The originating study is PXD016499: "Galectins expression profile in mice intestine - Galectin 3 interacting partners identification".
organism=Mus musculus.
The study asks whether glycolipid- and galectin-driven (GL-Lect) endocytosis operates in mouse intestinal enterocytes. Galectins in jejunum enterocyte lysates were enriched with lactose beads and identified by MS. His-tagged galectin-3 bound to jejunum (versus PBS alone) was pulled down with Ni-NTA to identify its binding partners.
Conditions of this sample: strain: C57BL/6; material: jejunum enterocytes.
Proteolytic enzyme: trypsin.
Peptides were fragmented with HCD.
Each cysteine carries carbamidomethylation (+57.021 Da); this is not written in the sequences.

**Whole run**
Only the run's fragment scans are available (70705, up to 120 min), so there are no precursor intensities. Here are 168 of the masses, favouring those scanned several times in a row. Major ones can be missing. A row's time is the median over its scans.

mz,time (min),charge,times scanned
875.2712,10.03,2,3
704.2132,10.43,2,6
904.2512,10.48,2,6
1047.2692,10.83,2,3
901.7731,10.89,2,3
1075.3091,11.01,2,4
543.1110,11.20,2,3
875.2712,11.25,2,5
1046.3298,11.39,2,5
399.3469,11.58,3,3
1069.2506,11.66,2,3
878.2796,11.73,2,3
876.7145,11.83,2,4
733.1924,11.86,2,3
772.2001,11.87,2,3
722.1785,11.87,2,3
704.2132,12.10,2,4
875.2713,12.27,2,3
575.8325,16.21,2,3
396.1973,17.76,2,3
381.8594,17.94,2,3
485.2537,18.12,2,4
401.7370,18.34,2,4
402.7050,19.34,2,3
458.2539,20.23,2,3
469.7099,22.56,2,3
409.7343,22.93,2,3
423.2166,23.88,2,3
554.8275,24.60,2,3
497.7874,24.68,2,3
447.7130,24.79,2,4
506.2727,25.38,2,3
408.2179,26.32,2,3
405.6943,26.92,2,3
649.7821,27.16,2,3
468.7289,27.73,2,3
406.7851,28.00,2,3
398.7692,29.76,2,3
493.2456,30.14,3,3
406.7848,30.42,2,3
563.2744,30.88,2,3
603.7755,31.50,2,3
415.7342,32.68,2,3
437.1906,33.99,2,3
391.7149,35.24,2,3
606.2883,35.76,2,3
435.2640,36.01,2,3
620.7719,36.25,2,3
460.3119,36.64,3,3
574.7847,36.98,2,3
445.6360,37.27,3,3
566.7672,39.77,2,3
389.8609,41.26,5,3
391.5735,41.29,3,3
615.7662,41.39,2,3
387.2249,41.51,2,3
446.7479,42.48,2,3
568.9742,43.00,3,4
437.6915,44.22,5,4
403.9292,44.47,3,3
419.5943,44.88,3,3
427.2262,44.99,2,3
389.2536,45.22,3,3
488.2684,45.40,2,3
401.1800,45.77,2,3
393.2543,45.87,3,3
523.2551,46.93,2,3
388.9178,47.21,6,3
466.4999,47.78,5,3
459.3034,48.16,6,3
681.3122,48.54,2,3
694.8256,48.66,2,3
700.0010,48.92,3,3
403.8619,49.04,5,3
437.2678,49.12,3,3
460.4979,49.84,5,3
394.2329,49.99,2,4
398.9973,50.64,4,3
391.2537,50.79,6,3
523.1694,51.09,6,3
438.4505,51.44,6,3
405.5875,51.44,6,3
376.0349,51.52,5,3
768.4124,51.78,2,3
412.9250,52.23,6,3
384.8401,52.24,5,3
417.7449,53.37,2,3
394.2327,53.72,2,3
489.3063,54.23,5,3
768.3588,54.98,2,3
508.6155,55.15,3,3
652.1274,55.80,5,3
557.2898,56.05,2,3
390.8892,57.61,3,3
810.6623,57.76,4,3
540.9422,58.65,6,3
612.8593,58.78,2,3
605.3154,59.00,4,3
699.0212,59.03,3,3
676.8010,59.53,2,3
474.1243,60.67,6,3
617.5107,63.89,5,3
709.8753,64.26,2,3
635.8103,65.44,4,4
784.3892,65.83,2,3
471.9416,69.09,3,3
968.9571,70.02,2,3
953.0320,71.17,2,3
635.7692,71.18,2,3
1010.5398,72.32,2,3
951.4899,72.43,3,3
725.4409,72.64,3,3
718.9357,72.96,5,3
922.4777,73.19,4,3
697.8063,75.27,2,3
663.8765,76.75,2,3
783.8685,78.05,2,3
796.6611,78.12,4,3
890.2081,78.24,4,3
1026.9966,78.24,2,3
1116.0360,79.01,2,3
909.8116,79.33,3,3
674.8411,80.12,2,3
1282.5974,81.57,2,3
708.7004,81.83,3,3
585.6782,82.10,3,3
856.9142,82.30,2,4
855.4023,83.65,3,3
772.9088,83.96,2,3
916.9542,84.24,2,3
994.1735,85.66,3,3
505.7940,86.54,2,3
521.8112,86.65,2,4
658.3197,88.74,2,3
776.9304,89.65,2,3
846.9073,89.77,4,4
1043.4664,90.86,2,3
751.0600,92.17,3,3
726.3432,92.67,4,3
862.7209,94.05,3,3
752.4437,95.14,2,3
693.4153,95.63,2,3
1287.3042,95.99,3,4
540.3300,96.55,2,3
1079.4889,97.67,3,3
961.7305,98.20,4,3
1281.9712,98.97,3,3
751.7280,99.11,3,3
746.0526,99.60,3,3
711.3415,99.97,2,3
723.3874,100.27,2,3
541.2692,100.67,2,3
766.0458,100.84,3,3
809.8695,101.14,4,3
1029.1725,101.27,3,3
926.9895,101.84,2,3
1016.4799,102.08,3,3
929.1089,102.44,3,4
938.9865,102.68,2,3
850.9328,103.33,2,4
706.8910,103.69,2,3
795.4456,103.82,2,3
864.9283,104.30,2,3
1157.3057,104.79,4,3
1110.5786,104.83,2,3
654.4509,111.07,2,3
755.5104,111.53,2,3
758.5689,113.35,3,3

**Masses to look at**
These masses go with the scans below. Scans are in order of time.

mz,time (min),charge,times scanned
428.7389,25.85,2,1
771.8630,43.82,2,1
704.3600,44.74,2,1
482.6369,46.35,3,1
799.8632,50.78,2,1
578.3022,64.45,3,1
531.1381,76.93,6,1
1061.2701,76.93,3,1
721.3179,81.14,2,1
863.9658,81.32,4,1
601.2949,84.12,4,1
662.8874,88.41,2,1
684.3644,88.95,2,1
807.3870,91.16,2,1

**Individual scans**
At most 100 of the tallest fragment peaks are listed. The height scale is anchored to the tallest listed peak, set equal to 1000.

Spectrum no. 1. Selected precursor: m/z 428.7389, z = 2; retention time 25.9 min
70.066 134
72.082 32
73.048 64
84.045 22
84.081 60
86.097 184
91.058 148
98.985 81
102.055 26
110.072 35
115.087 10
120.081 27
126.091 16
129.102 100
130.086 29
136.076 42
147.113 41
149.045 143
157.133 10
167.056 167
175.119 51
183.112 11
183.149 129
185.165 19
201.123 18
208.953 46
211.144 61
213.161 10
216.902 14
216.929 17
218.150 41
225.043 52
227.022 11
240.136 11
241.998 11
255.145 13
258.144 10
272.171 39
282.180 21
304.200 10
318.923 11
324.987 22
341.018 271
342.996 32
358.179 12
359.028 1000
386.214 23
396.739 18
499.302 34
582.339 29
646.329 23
Marked peaks:
Imm-P 70.066
Imm-L/I 86.097
y1 175.119
a2 183.149
b2 211.144
y2-NH3 255.145
y2 272.171
b3 358.179
y3 386.214
parent-CH4SO(2+) 396.739
y4 499.302
y5-CH4SO 582.339
y5 646.329
Interpretation: PLM[+15.9949]LNPR
Probability: 80%
Other possibilities: nothing close

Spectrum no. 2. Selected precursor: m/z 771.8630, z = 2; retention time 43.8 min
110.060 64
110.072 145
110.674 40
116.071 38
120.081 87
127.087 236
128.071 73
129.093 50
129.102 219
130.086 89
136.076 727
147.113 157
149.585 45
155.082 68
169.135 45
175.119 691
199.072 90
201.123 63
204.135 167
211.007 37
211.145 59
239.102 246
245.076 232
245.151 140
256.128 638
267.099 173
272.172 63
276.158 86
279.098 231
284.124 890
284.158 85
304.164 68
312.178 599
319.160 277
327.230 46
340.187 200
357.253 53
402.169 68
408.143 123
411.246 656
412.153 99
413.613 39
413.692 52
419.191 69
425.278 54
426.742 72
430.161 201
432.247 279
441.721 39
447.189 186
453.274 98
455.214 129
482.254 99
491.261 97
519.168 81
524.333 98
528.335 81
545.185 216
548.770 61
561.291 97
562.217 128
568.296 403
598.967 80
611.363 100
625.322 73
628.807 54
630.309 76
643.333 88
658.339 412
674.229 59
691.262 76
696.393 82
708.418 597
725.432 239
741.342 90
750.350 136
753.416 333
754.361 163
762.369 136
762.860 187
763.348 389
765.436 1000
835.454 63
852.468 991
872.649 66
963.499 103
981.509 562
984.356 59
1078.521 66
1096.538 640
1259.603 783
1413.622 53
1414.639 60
Marked peaks:
Imm-H 110.072
a1 127.087
Imm-Y 136.076
b1 155.082
y1 175.119
int(SI) 201.123
int(DE) 245.076
a2 256.128
b2-NH3 267.099
int(YD) 279.098
b2 284.124
y2 312.178
int(EYD) 408.143
y3 411.246
a3 419.191
y8(2+) 426.742
b3-NH3 430.161
b3 447.189
y9-H2O(2+) 482.254
y9(2+) 491.261
y4 524.333
b4-NH3 545.185
y10(2+) 548.770
b4 562.217
y5 611.363
y11(2+) 630.309
b5-NH3 674.229
b5 691.262
y6 708.418
parent-H2O(2+) 762.860
parent-NH3(2+) 763.348
y7 765.436
y8-NH3 835.454
y8 852.468
y9-H2O 963.499
y9 981.509
y10-H2O 1078.521
y10 1096.538
y11 1259.603
Interpretation: [+26.0157]-QEYDESGPSIVHR
Probability: 90%
Other possibilities: nothing close

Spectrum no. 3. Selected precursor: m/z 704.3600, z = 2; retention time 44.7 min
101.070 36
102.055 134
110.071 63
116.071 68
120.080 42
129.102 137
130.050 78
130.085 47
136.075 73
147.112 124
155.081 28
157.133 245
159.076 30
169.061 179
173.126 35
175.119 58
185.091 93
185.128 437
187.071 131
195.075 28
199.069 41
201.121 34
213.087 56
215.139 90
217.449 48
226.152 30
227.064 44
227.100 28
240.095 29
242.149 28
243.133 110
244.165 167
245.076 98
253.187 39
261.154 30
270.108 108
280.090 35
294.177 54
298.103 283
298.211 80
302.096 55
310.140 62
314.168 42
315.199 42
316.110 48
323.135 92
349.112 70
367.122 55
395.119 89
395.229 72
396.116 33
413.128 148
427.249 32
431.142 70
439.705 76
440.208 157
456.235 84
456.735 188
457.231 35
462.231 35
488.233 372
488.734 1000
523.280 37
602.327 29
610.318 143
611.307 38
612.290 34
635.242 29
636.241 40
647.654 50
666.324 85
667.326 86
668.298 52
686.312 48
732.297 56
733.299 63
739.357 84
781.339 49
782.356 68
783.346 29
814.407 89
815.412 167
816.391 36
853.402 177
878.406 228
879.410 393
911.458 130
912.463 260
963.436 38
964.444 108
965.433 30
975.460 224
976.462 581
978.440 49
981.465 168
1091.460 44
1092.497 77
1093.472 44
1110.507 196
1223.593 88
Marked peaks:
Imm-Q 101.070
Imm-E 102.055
Imm-F 120.080
y1-H2O 129.102
y1-NH3 130.085
y1 147.112
a2 157.133
b2 185.128
y2 294.177
b3 298.211
int(ALE) 314.168
y3 395.229
b4 427.249
y4 523.280
y5 610.318
y10(2+) 612.290
y6 739.357
y7 853.402
y8-H2O 963.436
y8-NH3 964.444
y8 981.465
y9-H2O 1092.497
y9-NH3 1093.472
y9 1110.507
y10 1223.593
Interpretation: IALEQNESQTFK
Probability: 99%
Other possibilities: nothing close
Probable co-eluting peptide: EGEDPPDGFM[+15.9949]APK [z=2] - b2 187.071, y2 244.165, y3 315.199, b4 431.142, y6 666.324, y8 878.406, y9 975.460

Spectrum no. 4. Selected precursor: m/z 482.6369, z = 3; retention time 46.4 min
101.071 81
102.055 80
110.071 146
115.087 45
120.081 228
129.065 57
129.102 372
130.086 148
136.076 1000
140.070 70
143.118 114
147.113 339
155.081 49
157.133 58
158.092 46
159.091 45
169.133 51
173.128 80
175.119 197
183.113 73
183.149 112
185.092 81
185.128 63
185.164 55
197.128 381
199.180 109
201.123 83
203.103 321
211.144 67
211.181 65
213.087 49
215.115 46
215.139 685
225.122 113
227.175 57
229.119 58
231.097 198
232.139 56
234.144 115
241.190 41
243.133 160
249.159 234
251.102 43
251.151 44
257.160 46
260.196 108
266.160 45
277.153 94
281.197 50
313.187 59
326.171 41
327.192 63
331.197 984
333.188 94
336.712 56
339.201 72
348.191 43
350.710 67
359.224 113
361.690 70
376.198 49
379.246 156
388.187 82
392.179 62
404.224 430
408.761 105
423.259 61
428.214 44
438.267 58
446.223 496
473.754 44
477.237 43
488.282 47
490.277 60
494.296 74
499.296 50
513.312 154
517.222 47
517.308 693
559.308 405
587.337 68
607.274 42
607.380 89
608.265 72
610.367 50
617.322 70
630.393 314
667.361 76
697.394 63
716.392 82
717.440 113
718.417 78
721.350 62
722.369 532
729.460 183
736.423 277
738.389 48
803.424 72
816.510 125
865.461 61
Marked peaks:
Imm-Q 101.071
Imm-H 110.071
y1-NH3 158.092
y1 175.119
y2-NH3 215.115
y2 232.139
b2 266.160
y3 333.188
int(PIQ) 339.201
b6-NH3(2+) 350.710
b6(2+) 359.224
b3 379.246
y4 404.224
b7(2+) 408.761
y5-H2O 499.296
y5 517.308
y6 630.393
b6 717.440
y7 729.460
b7 816.510
Interpretation: KHIPIQVILATGR
Probability: 99%
Other possibilities: nothing close

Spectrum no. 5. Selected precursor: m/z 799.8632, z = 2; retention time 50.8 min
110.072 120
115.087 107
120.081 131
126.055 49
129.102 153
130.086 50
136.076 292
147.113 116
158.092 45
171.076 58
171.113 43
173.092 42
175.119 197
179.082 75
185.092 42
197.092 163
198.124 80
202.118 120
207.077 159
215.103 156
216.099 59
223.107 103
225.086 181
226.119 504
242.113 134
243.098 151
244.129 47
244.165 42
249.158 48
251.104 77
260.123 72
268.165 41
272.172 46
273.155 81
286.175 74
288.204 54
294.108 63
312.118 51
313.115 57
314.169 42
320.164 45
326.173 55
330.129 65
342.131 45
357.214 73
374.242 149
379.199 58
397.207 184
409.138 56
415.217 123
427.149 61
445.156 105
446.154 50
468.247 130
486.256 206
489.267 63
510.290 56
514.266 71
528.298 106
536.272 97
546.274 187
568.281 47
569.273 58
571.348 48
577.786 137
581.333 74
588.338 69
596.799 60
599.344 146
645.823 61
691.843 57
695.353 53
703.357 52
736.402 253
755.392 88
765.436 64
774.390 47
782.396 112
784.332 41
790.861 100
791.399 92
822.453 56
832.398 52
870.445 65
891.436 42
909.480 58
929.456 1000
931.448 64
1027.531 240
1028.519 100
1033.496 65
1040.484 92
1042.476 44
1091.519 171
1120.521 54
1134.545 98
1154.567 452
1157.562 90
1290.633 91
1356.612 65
Marked peaks:
y1-H2O 129.102
y1-NH3 130.086
y1 147.113
a2 215.103
b2-H2O 225.086
b2 243.098
b3-H2O 312.118
b3 330.129
int(PED) 342.131
y4-NH3 357.214
y4 374.242
b4-H2O 427.149
b4 445.156
y5 489.267
y11-NH3(2+) 569.273
y11(2+) 577.786
y6 588.338
y7 703.357
parent-H2O(2+) 790.861
y8 832.398
y9 929.456
y10-NH3 1040.484
y11 1154.567
y13 1356.612
Interpretation: [+42.0106]-EASDPQPEDVDGGLK
Probability: 80%
Other possibilities: nothing close

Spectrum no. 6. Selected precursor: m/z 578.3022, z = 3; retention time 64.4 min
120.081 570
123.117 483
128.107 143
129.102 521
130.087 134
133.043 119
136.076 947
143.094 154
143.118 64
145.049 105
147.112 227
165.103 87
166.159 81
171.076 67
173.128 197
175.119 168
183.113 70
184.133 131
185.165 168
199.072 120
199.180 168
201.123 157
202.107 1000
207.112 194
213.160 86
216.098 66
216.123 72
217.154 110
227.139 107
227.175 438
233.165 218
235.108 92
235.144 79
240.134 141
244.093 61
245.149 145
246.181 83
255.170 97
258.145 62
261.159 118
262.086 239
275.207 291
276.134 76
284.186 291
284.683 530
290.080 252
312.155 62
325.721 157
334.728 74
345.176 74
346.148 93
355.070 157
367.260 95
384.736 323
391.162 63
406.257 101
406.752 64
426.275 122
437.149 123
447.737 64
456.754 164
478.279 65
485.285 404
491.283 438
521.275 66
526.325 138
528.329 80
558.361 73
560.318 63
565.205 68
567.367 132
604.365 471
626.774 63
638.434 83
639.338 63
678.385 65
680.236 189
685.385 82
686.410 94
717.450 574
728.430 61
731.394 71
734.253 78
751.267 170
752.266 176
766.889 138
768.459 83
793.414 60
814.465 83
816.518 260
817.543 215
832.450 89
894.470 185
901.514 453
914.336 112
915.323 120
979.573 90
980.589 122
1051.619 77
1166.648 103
Marked peaks:
y1-H2O 129.102
y1-NH3 130.087
y1 147.112
a2 173.128
b2-H2O 183.113
b2 201.123
y2-H2O 258.145
y4-H2O 485.285
y13(2+) 766.889
y7 832.450
Interpretation: VTSLEEELTDLRAEK
Probability: 90%
Other possibilities: nothing close
Probable co-eluting peptide: CEFQDAYVLLSEKK [z=3] - y2 275.207, b2 290.080, b3 437.149, y4 491.283, b4 565.205, y5 604.365, b5 680.236, y6 717.450, b6 751.267, y7 816.518, b7 914.336, y8 979.573

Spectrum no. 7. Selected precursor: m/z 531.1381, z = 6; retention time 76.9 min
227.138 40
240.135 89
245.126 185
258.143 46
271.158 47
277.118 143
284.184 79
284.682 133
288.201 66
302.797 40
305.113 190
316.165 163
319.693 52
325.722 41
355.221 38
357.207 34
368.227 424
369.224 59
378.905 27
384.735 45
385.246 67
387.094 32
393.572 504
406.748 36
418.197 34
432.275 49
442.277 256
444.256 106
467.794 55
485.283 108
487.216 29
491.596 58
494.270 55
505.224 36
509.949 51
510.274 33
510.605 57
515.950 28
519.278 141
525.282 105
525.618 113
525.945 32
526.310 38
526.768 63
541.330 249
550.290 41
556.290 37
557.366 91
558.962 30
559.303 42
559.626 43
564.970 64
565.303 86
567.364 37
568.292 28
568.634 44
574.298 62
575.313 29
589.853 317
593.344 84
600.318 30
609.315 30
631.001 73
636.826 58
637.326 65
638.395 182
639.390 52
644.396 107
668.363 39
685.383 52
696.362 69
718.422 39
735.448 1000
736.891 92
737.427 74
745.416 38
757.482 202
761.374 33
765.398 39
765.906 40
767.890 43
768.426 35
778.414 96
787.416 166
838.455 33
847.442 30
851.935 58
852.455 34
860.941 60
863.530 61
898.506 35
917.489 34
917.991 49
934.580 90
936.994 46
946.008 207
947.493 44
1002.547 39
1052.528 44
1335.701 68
Marked peaks:
b3-H2O 240.135
int(PF) 245.126
b3 258.143
y2 288.201
int(PFA) 316.165
b4 357.207
y7(2+) 368.227
y11(3+) 393.572
y8(2+) 432.275
y4 442.277
int(PFAK) 444.256
y9(2+) 467.794
b14(3+) 491.596
b5 494.270
b15(3+) 525.282
b15(3+)+i 525.618
b10(2+) 526.768
y10(2+) 541.330
b16(3+) 574.298
y11(2+) 589.853
b6 593.344
b18(3+) 631.001
y6 638.395
b13(2+) 668.363
y7-NH3 718.422
y7 735.448
b14(2+) 736.891
b15-H2O(2+) 778.414
b15(2+) 787.416
b16-H2O(2+) 851.935
b16(2+) 860.941
y8 863.530
b17(2+) 917.489
b17(2+)+i 917.991
y9 934.580
b18-H2O(2+) 936.994
b18(2+) 946.008
b19(2+) 1002.547
b10 1052.528
b13 1335.701
Interpretation: GSLVHVKDTDIAVHTFLGIPFAKPPVGPLR
Probability: 99%
Other possibilities: nothing close

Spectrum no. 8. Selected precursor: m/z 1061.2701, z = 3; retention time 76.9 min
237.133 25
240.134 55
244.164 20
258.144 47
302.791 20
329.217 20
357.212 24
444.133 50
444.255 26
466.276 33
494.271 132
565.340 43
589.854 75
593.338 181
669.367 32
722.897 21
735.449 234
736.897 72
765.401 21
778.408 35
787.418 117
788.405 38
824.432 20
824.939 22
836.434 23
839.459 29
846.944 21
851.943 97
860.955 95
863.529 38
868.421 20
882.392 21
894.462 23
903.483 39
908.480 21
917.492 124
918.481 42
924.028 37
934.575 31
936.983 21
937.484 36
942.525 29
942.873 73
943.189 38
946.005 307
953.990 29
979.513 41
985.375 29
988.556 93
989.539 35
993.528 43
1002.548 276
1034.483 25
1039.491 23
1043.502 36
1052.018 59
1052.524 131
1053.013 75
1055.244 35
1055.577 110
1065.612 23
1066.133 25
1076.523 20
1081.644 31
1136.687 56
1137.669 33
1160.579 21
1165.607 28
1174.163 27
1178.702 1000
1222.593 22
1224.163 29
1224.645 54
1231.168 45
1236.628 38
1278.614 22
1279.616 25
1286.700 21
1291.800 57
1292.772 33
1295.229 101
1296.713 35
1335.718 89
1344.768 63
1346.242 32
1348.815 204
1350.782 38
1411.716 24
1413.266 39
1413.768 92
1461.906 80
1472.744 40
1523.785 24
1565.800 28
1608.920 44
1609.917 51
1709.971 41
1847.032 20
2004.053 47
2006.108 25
Same neutral mass as scan 7, in a different charge state and at about the same time. The peaks in common include that scan's b15(2+), b16(2+), b17(2+), b18(2+), b19(2+), y7, y9 and y11(2+).
Marked peaks:
int(VH) 237.133
b3-H2O 240.134
b3 258.144
a4 329.217
b4 357.212
a5 466.276
b5 494.271
a6 565.340
y11(2+) 589.854
b6 593.338
y7 735.449
b14(2+) 736.897
b15-H2O(2+) 778.408
b15(2+) 787.418
b16-H2O(2+) 851.943
b16(2+) 860.955
b17-H2O(2+) 908.480
b17(2+) 917.492
y17(2+) 924.028
y9 934.575
b18-H2O(2+) 936.983
b18-NH3(2+) 937.484
b18(2+) 946.005
b19-H2O(2+) 993.528
b19(2+) 1002.548
b10 1052.524
parent-H2O(3+) 1055.244
parent-NH3(3+) 1055.577
y20(2+) 1065.612
y10 1081.644
b11 1165.607
y11 1178.702
b23(2+) 1224.163
y23(2+) 1231.168
y24-NH3(2+) 1286.700
y12 1291.800
y24(2+) 1295.229
b13 1335.718
y25(2+) 1344.768
y13 1348.815
y14 1461.906
y17 1847.032
b19 2004.053
Interpretation: GSLVHVKDTDIAVHTFLGIPFAKPPVGPLR
Probability: 99%
Other possibilities: nothing close

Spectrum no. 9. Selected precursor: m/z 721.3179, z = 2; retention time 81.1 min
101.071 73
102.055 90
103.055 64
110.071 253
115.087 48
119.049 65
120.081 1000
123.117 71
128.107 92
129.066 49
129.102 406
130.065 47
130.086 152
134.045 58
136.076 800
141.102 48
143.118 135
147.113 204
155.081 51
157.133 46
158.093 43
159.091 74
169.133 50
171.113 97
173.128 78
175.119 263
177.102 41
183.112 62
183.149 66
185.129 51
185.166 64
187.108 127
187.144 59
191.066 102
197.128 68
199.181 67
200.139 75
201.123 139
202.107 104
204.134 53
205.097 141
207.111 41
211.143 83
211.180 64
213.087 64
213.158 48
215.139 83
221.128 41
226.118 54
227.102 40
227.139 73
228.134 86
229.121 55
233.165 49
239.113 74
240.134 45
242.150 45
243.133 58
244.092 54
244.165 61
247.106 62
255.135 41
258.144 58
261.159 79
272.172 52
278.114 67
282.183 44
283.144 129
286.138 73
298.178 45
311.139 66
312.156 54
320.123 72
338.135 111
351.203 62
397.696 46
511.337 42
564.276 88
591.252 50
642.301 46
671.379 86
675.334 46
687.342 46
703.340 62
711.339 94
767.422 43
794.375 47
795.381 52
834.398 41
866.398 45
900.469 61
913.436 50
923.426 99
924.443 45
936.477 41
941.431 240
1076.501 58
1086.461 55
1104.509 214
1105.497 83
Marked peaks:
Imm-E 102.055
Imm-H 110.071
Imm-F 120.081
y1 134.045
Imm-Y 136.076
y2 191.066
b2 239.113
y3-H2O 320.123
y3 338.135
b7-H2O(2+) 397.696
b5 564.276
b6 711.339
b7-H2O 794.375
a8 913.436
b8-H2O 923.426
b8 941.431
a9 1076.501
b9 1104.509
Interpretation: THPDIFTEYFGD
Probability: 99%
Other possibilities: nothing close

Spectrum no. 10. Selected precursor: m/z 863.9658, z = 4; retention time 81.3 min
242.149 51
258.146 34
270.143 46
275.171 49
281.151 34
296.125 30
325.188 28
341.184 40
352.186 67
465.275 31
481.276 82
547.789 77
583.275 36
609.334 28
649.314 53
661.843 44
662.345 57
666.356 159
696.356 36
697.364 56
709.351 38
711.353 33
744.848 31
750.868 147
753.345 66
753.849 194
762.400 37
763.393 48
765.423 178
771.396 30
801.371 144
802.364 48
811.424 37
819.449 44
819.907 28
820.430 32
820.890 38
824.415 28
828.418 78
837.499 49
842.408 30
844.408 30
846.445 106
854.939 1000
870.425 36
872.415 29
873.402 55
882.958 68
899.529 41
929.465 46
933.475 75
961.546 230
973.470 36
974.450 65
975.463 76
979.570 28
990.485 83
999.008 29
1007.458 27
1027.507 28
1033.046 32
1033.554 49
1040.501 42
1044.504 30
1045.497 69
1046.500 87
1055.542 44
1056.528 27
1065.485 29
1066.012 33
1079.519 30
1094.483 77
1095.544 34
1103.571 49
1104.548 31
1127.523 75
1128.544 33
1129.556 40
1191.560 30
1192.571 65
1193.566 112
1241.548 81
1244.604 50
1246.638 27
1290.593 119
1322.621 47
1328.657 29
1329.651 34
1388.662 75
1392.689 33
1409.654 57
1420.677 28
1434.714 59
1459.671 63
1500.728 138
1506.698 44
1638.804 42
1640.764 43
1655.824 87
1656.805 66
Marked peaks:
y9(2+) 481.276
b9(2+) 547.789
y5 609.334
b11(2+) 661.843
b11(2+)+i 662.345
y6 666.356
b12(2+) 697.364
y7 765.423
b14-NH3(2+) 819.907
b14(2+) 828.418
y9 961.546
b18(2+) 1033.046
b18(2+)+i 1033.554
b23(2+) 1246.638
b14-NH3 1638.804
b14 1655.824
Interpretation: QRPIHLSFDIDAFDPKLAPATGTPVVGGLTYR
Probability: 90%
Other possibilities: nothing close

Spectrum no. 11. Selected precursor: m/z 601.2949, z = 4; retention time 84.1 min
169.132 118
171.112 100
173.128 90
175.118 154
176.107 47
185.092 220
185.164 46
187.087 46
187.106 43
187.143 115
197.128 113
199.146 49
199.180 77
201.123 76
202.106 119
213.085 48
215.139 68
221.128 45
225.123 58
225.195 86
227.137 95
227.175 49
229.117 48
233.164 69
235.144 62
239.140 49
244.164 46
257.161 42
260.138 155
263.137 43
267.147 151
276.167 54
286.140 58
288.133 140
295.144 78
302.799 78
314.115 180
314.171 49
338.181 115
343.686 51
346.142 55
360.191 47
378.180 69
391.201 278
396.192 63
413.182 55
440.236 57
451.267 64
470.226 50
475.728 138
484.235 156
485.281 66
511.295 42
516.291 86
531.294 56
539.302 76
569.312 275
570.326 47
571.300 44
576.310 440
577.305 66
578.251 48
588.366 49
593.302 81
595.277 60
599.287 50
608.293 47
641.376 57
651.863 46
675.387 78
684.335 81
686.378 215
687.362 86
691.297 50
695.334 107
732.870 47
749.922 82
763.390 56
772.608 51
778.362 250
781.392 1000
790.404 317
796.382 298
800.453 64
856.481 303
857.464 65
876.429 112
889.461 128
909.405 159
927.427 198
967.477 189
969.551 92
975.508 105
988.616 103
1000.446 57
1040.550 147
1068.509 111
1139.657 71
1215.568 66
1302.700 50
Marked peaks:
a2 173.128
y1 175.118
b2 201.123
y2 276.167
b3 338.181
int(FFT-H2O) 378.180
y7(2+) 391.201
int(FFT) 396.192
b4 451.267
y8-NH3(2+) 475.728
y8(2+) 484.235
y5 569.312
y10-H2O(2+) 599.287
y10(2+) 608.293
y6 684.335
b6 695.334
y7-H2O 763.390
b7-H2O 778.362
y7 781.392
b7 796.382
b8-H2O 909.405
b8 927.427
y8 967.477
y9 1068.509
y10 1215.568
Interpretation: TVHLDETMLFFTWPDGHVTR
Probability: 99%
Other possibilities: nothing close
Probable co-eluting peptide: TTTPVYVALGIFVQHR [z=3] - y3 440.236, y4 539.302, y7 856.481, y10 1139.657

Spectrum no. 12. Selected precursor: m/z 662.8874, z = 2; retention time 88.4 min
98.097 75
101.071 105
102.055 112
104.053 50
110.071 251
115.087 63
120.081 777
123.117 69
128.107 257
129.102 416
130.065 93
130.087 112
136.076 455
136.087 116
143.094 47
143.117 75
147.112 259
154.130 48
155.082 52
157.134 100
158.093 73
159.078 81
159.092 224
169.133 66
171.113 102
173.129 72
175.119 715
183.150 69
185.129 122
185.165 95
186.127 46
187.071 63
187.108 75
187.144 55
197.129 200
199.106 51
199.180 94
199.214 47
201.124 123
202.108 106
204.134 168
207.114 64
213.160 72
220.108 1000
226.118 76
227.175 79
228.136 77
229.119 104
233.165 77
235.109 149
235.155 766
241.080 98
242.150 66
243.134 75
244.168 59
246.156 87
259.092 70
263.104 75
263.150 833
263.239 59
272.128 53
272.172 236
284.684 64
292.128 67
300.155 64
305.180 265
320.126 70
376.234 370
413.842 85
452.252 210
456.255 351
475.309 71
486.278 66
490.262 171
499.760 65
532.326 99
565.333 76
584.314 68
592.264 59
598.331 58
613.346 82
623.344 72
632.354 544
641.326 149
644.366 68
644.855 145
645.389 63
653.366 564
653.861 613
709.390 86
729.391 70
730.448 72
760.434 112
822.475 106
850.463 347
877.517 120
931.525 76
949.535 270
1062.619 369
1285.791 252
Marked peaks:
a1 98.097
Imm-H 110.071
Imm-F 120.081
y1-H2O 129.102
y1-NH3 130.087
y1 147.112
y2-NH3 187.108
y2 204.134
a2 235.155
b2 263.150
y3 305.180
b3 376.234
y4 452.252
b5 532.326
y5 565.333
b7 760.434
y8 850.463
y9-H2O 931.525
y9 949.535
y10 1062.619
Interpretation: [+26.0157]-VHLVGIDIFTGK
Probability: 80%
Other possibilities: nothing close

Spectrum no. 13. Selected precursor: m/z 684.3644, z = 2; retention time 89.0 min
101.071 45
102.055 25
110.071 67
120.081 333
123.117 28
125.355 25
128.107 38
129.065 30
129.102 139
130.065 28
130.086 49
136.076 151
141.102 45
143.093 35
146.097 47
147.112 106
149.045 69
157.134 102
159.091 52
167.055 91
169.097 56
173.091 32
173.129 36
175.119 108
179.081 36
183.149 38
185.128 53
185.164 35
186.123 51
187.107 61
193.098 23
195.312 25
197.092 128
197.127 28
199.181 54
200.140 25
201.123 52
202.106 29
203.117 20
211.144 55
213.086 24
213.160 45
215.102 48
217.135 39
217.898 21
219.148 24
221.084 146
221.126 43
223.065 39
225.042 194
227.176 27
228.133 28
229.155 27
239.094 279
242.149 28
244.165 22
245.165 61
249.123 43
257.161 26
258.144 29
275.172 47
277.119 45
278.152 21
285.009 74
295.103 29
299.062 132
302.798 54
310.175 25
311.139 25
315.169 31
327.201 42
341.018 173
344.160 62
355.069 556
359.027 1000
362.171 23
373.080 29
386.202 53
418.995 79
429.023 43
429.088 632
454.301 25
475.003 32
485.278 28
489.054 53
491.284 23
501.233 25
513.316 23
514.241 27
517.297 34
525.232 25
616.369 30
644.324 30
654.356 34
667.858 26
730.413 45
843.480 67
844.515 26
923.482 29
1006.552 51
Marked peaks:
Imm-Q 101.071
Imm-E 102.055
Imm-F 120.081
y1-H2O 129.102
y1-NH3 130.086
Imm-Y 136.076
y1 147.112
a2 187.107
b2-H2O 197.092
b2 215.102
y2-H2O 257.161
y2-NH3 258.144
y2 275.172
b3-H2O 344.160
b3 362.171
y3-H2O 386.202
y4 517.297
b4 525.232
y5 616.369
y6 730.413
y7 843.480
y8 1006.552
Interpretation: [+42.0106]-ATFYLNVLEQK
Probability: 70%
Other possibilities: nothing close

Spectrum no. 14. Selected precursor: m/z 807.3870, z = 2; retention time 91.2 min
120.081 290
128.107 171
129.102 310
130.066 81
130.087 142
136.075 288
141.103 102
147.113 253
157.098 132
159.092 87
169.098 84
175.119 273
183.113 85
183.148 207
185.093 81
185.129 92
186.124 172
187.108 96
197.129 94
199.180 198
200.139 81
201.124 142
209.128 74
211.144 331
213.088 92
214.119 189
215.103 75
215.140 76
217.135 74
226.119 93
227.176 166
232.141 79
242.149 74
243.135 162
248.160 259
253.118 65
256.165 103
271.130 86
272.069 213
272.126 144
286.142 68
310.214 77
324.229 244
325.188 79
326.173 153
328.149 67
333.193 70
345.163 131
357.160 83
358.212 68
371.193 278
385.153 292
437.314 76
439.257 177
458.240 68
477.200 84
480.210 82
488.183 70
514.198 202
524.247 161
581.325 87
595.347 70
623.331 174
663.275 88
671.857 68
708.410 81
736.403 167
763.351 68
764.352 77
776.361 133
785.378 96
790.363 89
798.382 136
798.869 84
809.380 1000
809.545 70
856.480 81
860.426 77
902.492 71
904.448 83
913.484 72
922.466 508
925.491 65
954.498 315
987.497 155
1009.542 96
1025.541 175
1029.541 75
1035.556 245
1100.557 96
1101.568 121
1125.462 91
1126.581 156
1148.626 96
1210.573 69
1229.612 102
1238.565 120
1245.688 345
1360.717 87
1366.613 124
Marked peaks:
Imm-F 120.081
a1 128.107
Imm-Y 136.075
y1 175.119
y2 232.141
a2 243.135
b2-H2O 253.118
b2 271.130
b3 328.149
b4 488.183
y4 524.247
y6 736.403
parent-H2O(2+) 798.382
parent-NH3(2+) 798.869
y8 954.498
y9 1025.541
y10 1126.581
Interpretation: [+42.0106]-LDGCTAFALVYEGR
Probability: 70%
Other possibilities: nothing close

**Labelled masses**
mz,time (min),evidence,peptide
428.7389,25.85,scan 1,PLM[+15.9949]LNPR (uncertain)
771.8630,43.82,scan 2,[+26.0157]-QEYDESGPSIVHR
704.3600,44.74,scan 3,IALEQNESQTFK
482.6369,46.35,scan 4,KHIPIQVILATGR
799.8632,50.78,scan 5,[+42.0106]-EASDPQPEDVDGGLK (uncertain)
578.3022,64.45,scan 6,VTSLEEELTDLRAEK
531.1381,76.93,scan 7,GSLVHVKDTDIAVHTFLGIPFAKPPVGPLR
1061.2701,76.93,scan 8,GSLVHVKDTDIAVHTFLGIPFAKPPVGPLR
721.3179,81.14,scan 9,THPDIFTEYFGD
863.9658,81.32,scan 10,QRPIHLSFDIDAFDPKLAPATGTPVVGGLTYR
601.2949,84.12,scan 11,TVHLDETMLFFTWPDGHVTR
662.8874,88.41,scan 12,[+26.0157]-VHLVGIDIFTGK (uncertain)
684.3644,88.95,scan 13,[+42.0106]-ATFYLNVLEQK (uncertain)
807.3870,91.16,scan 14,[+42.0106]-LDGCTAFALVYEGR (uncertain)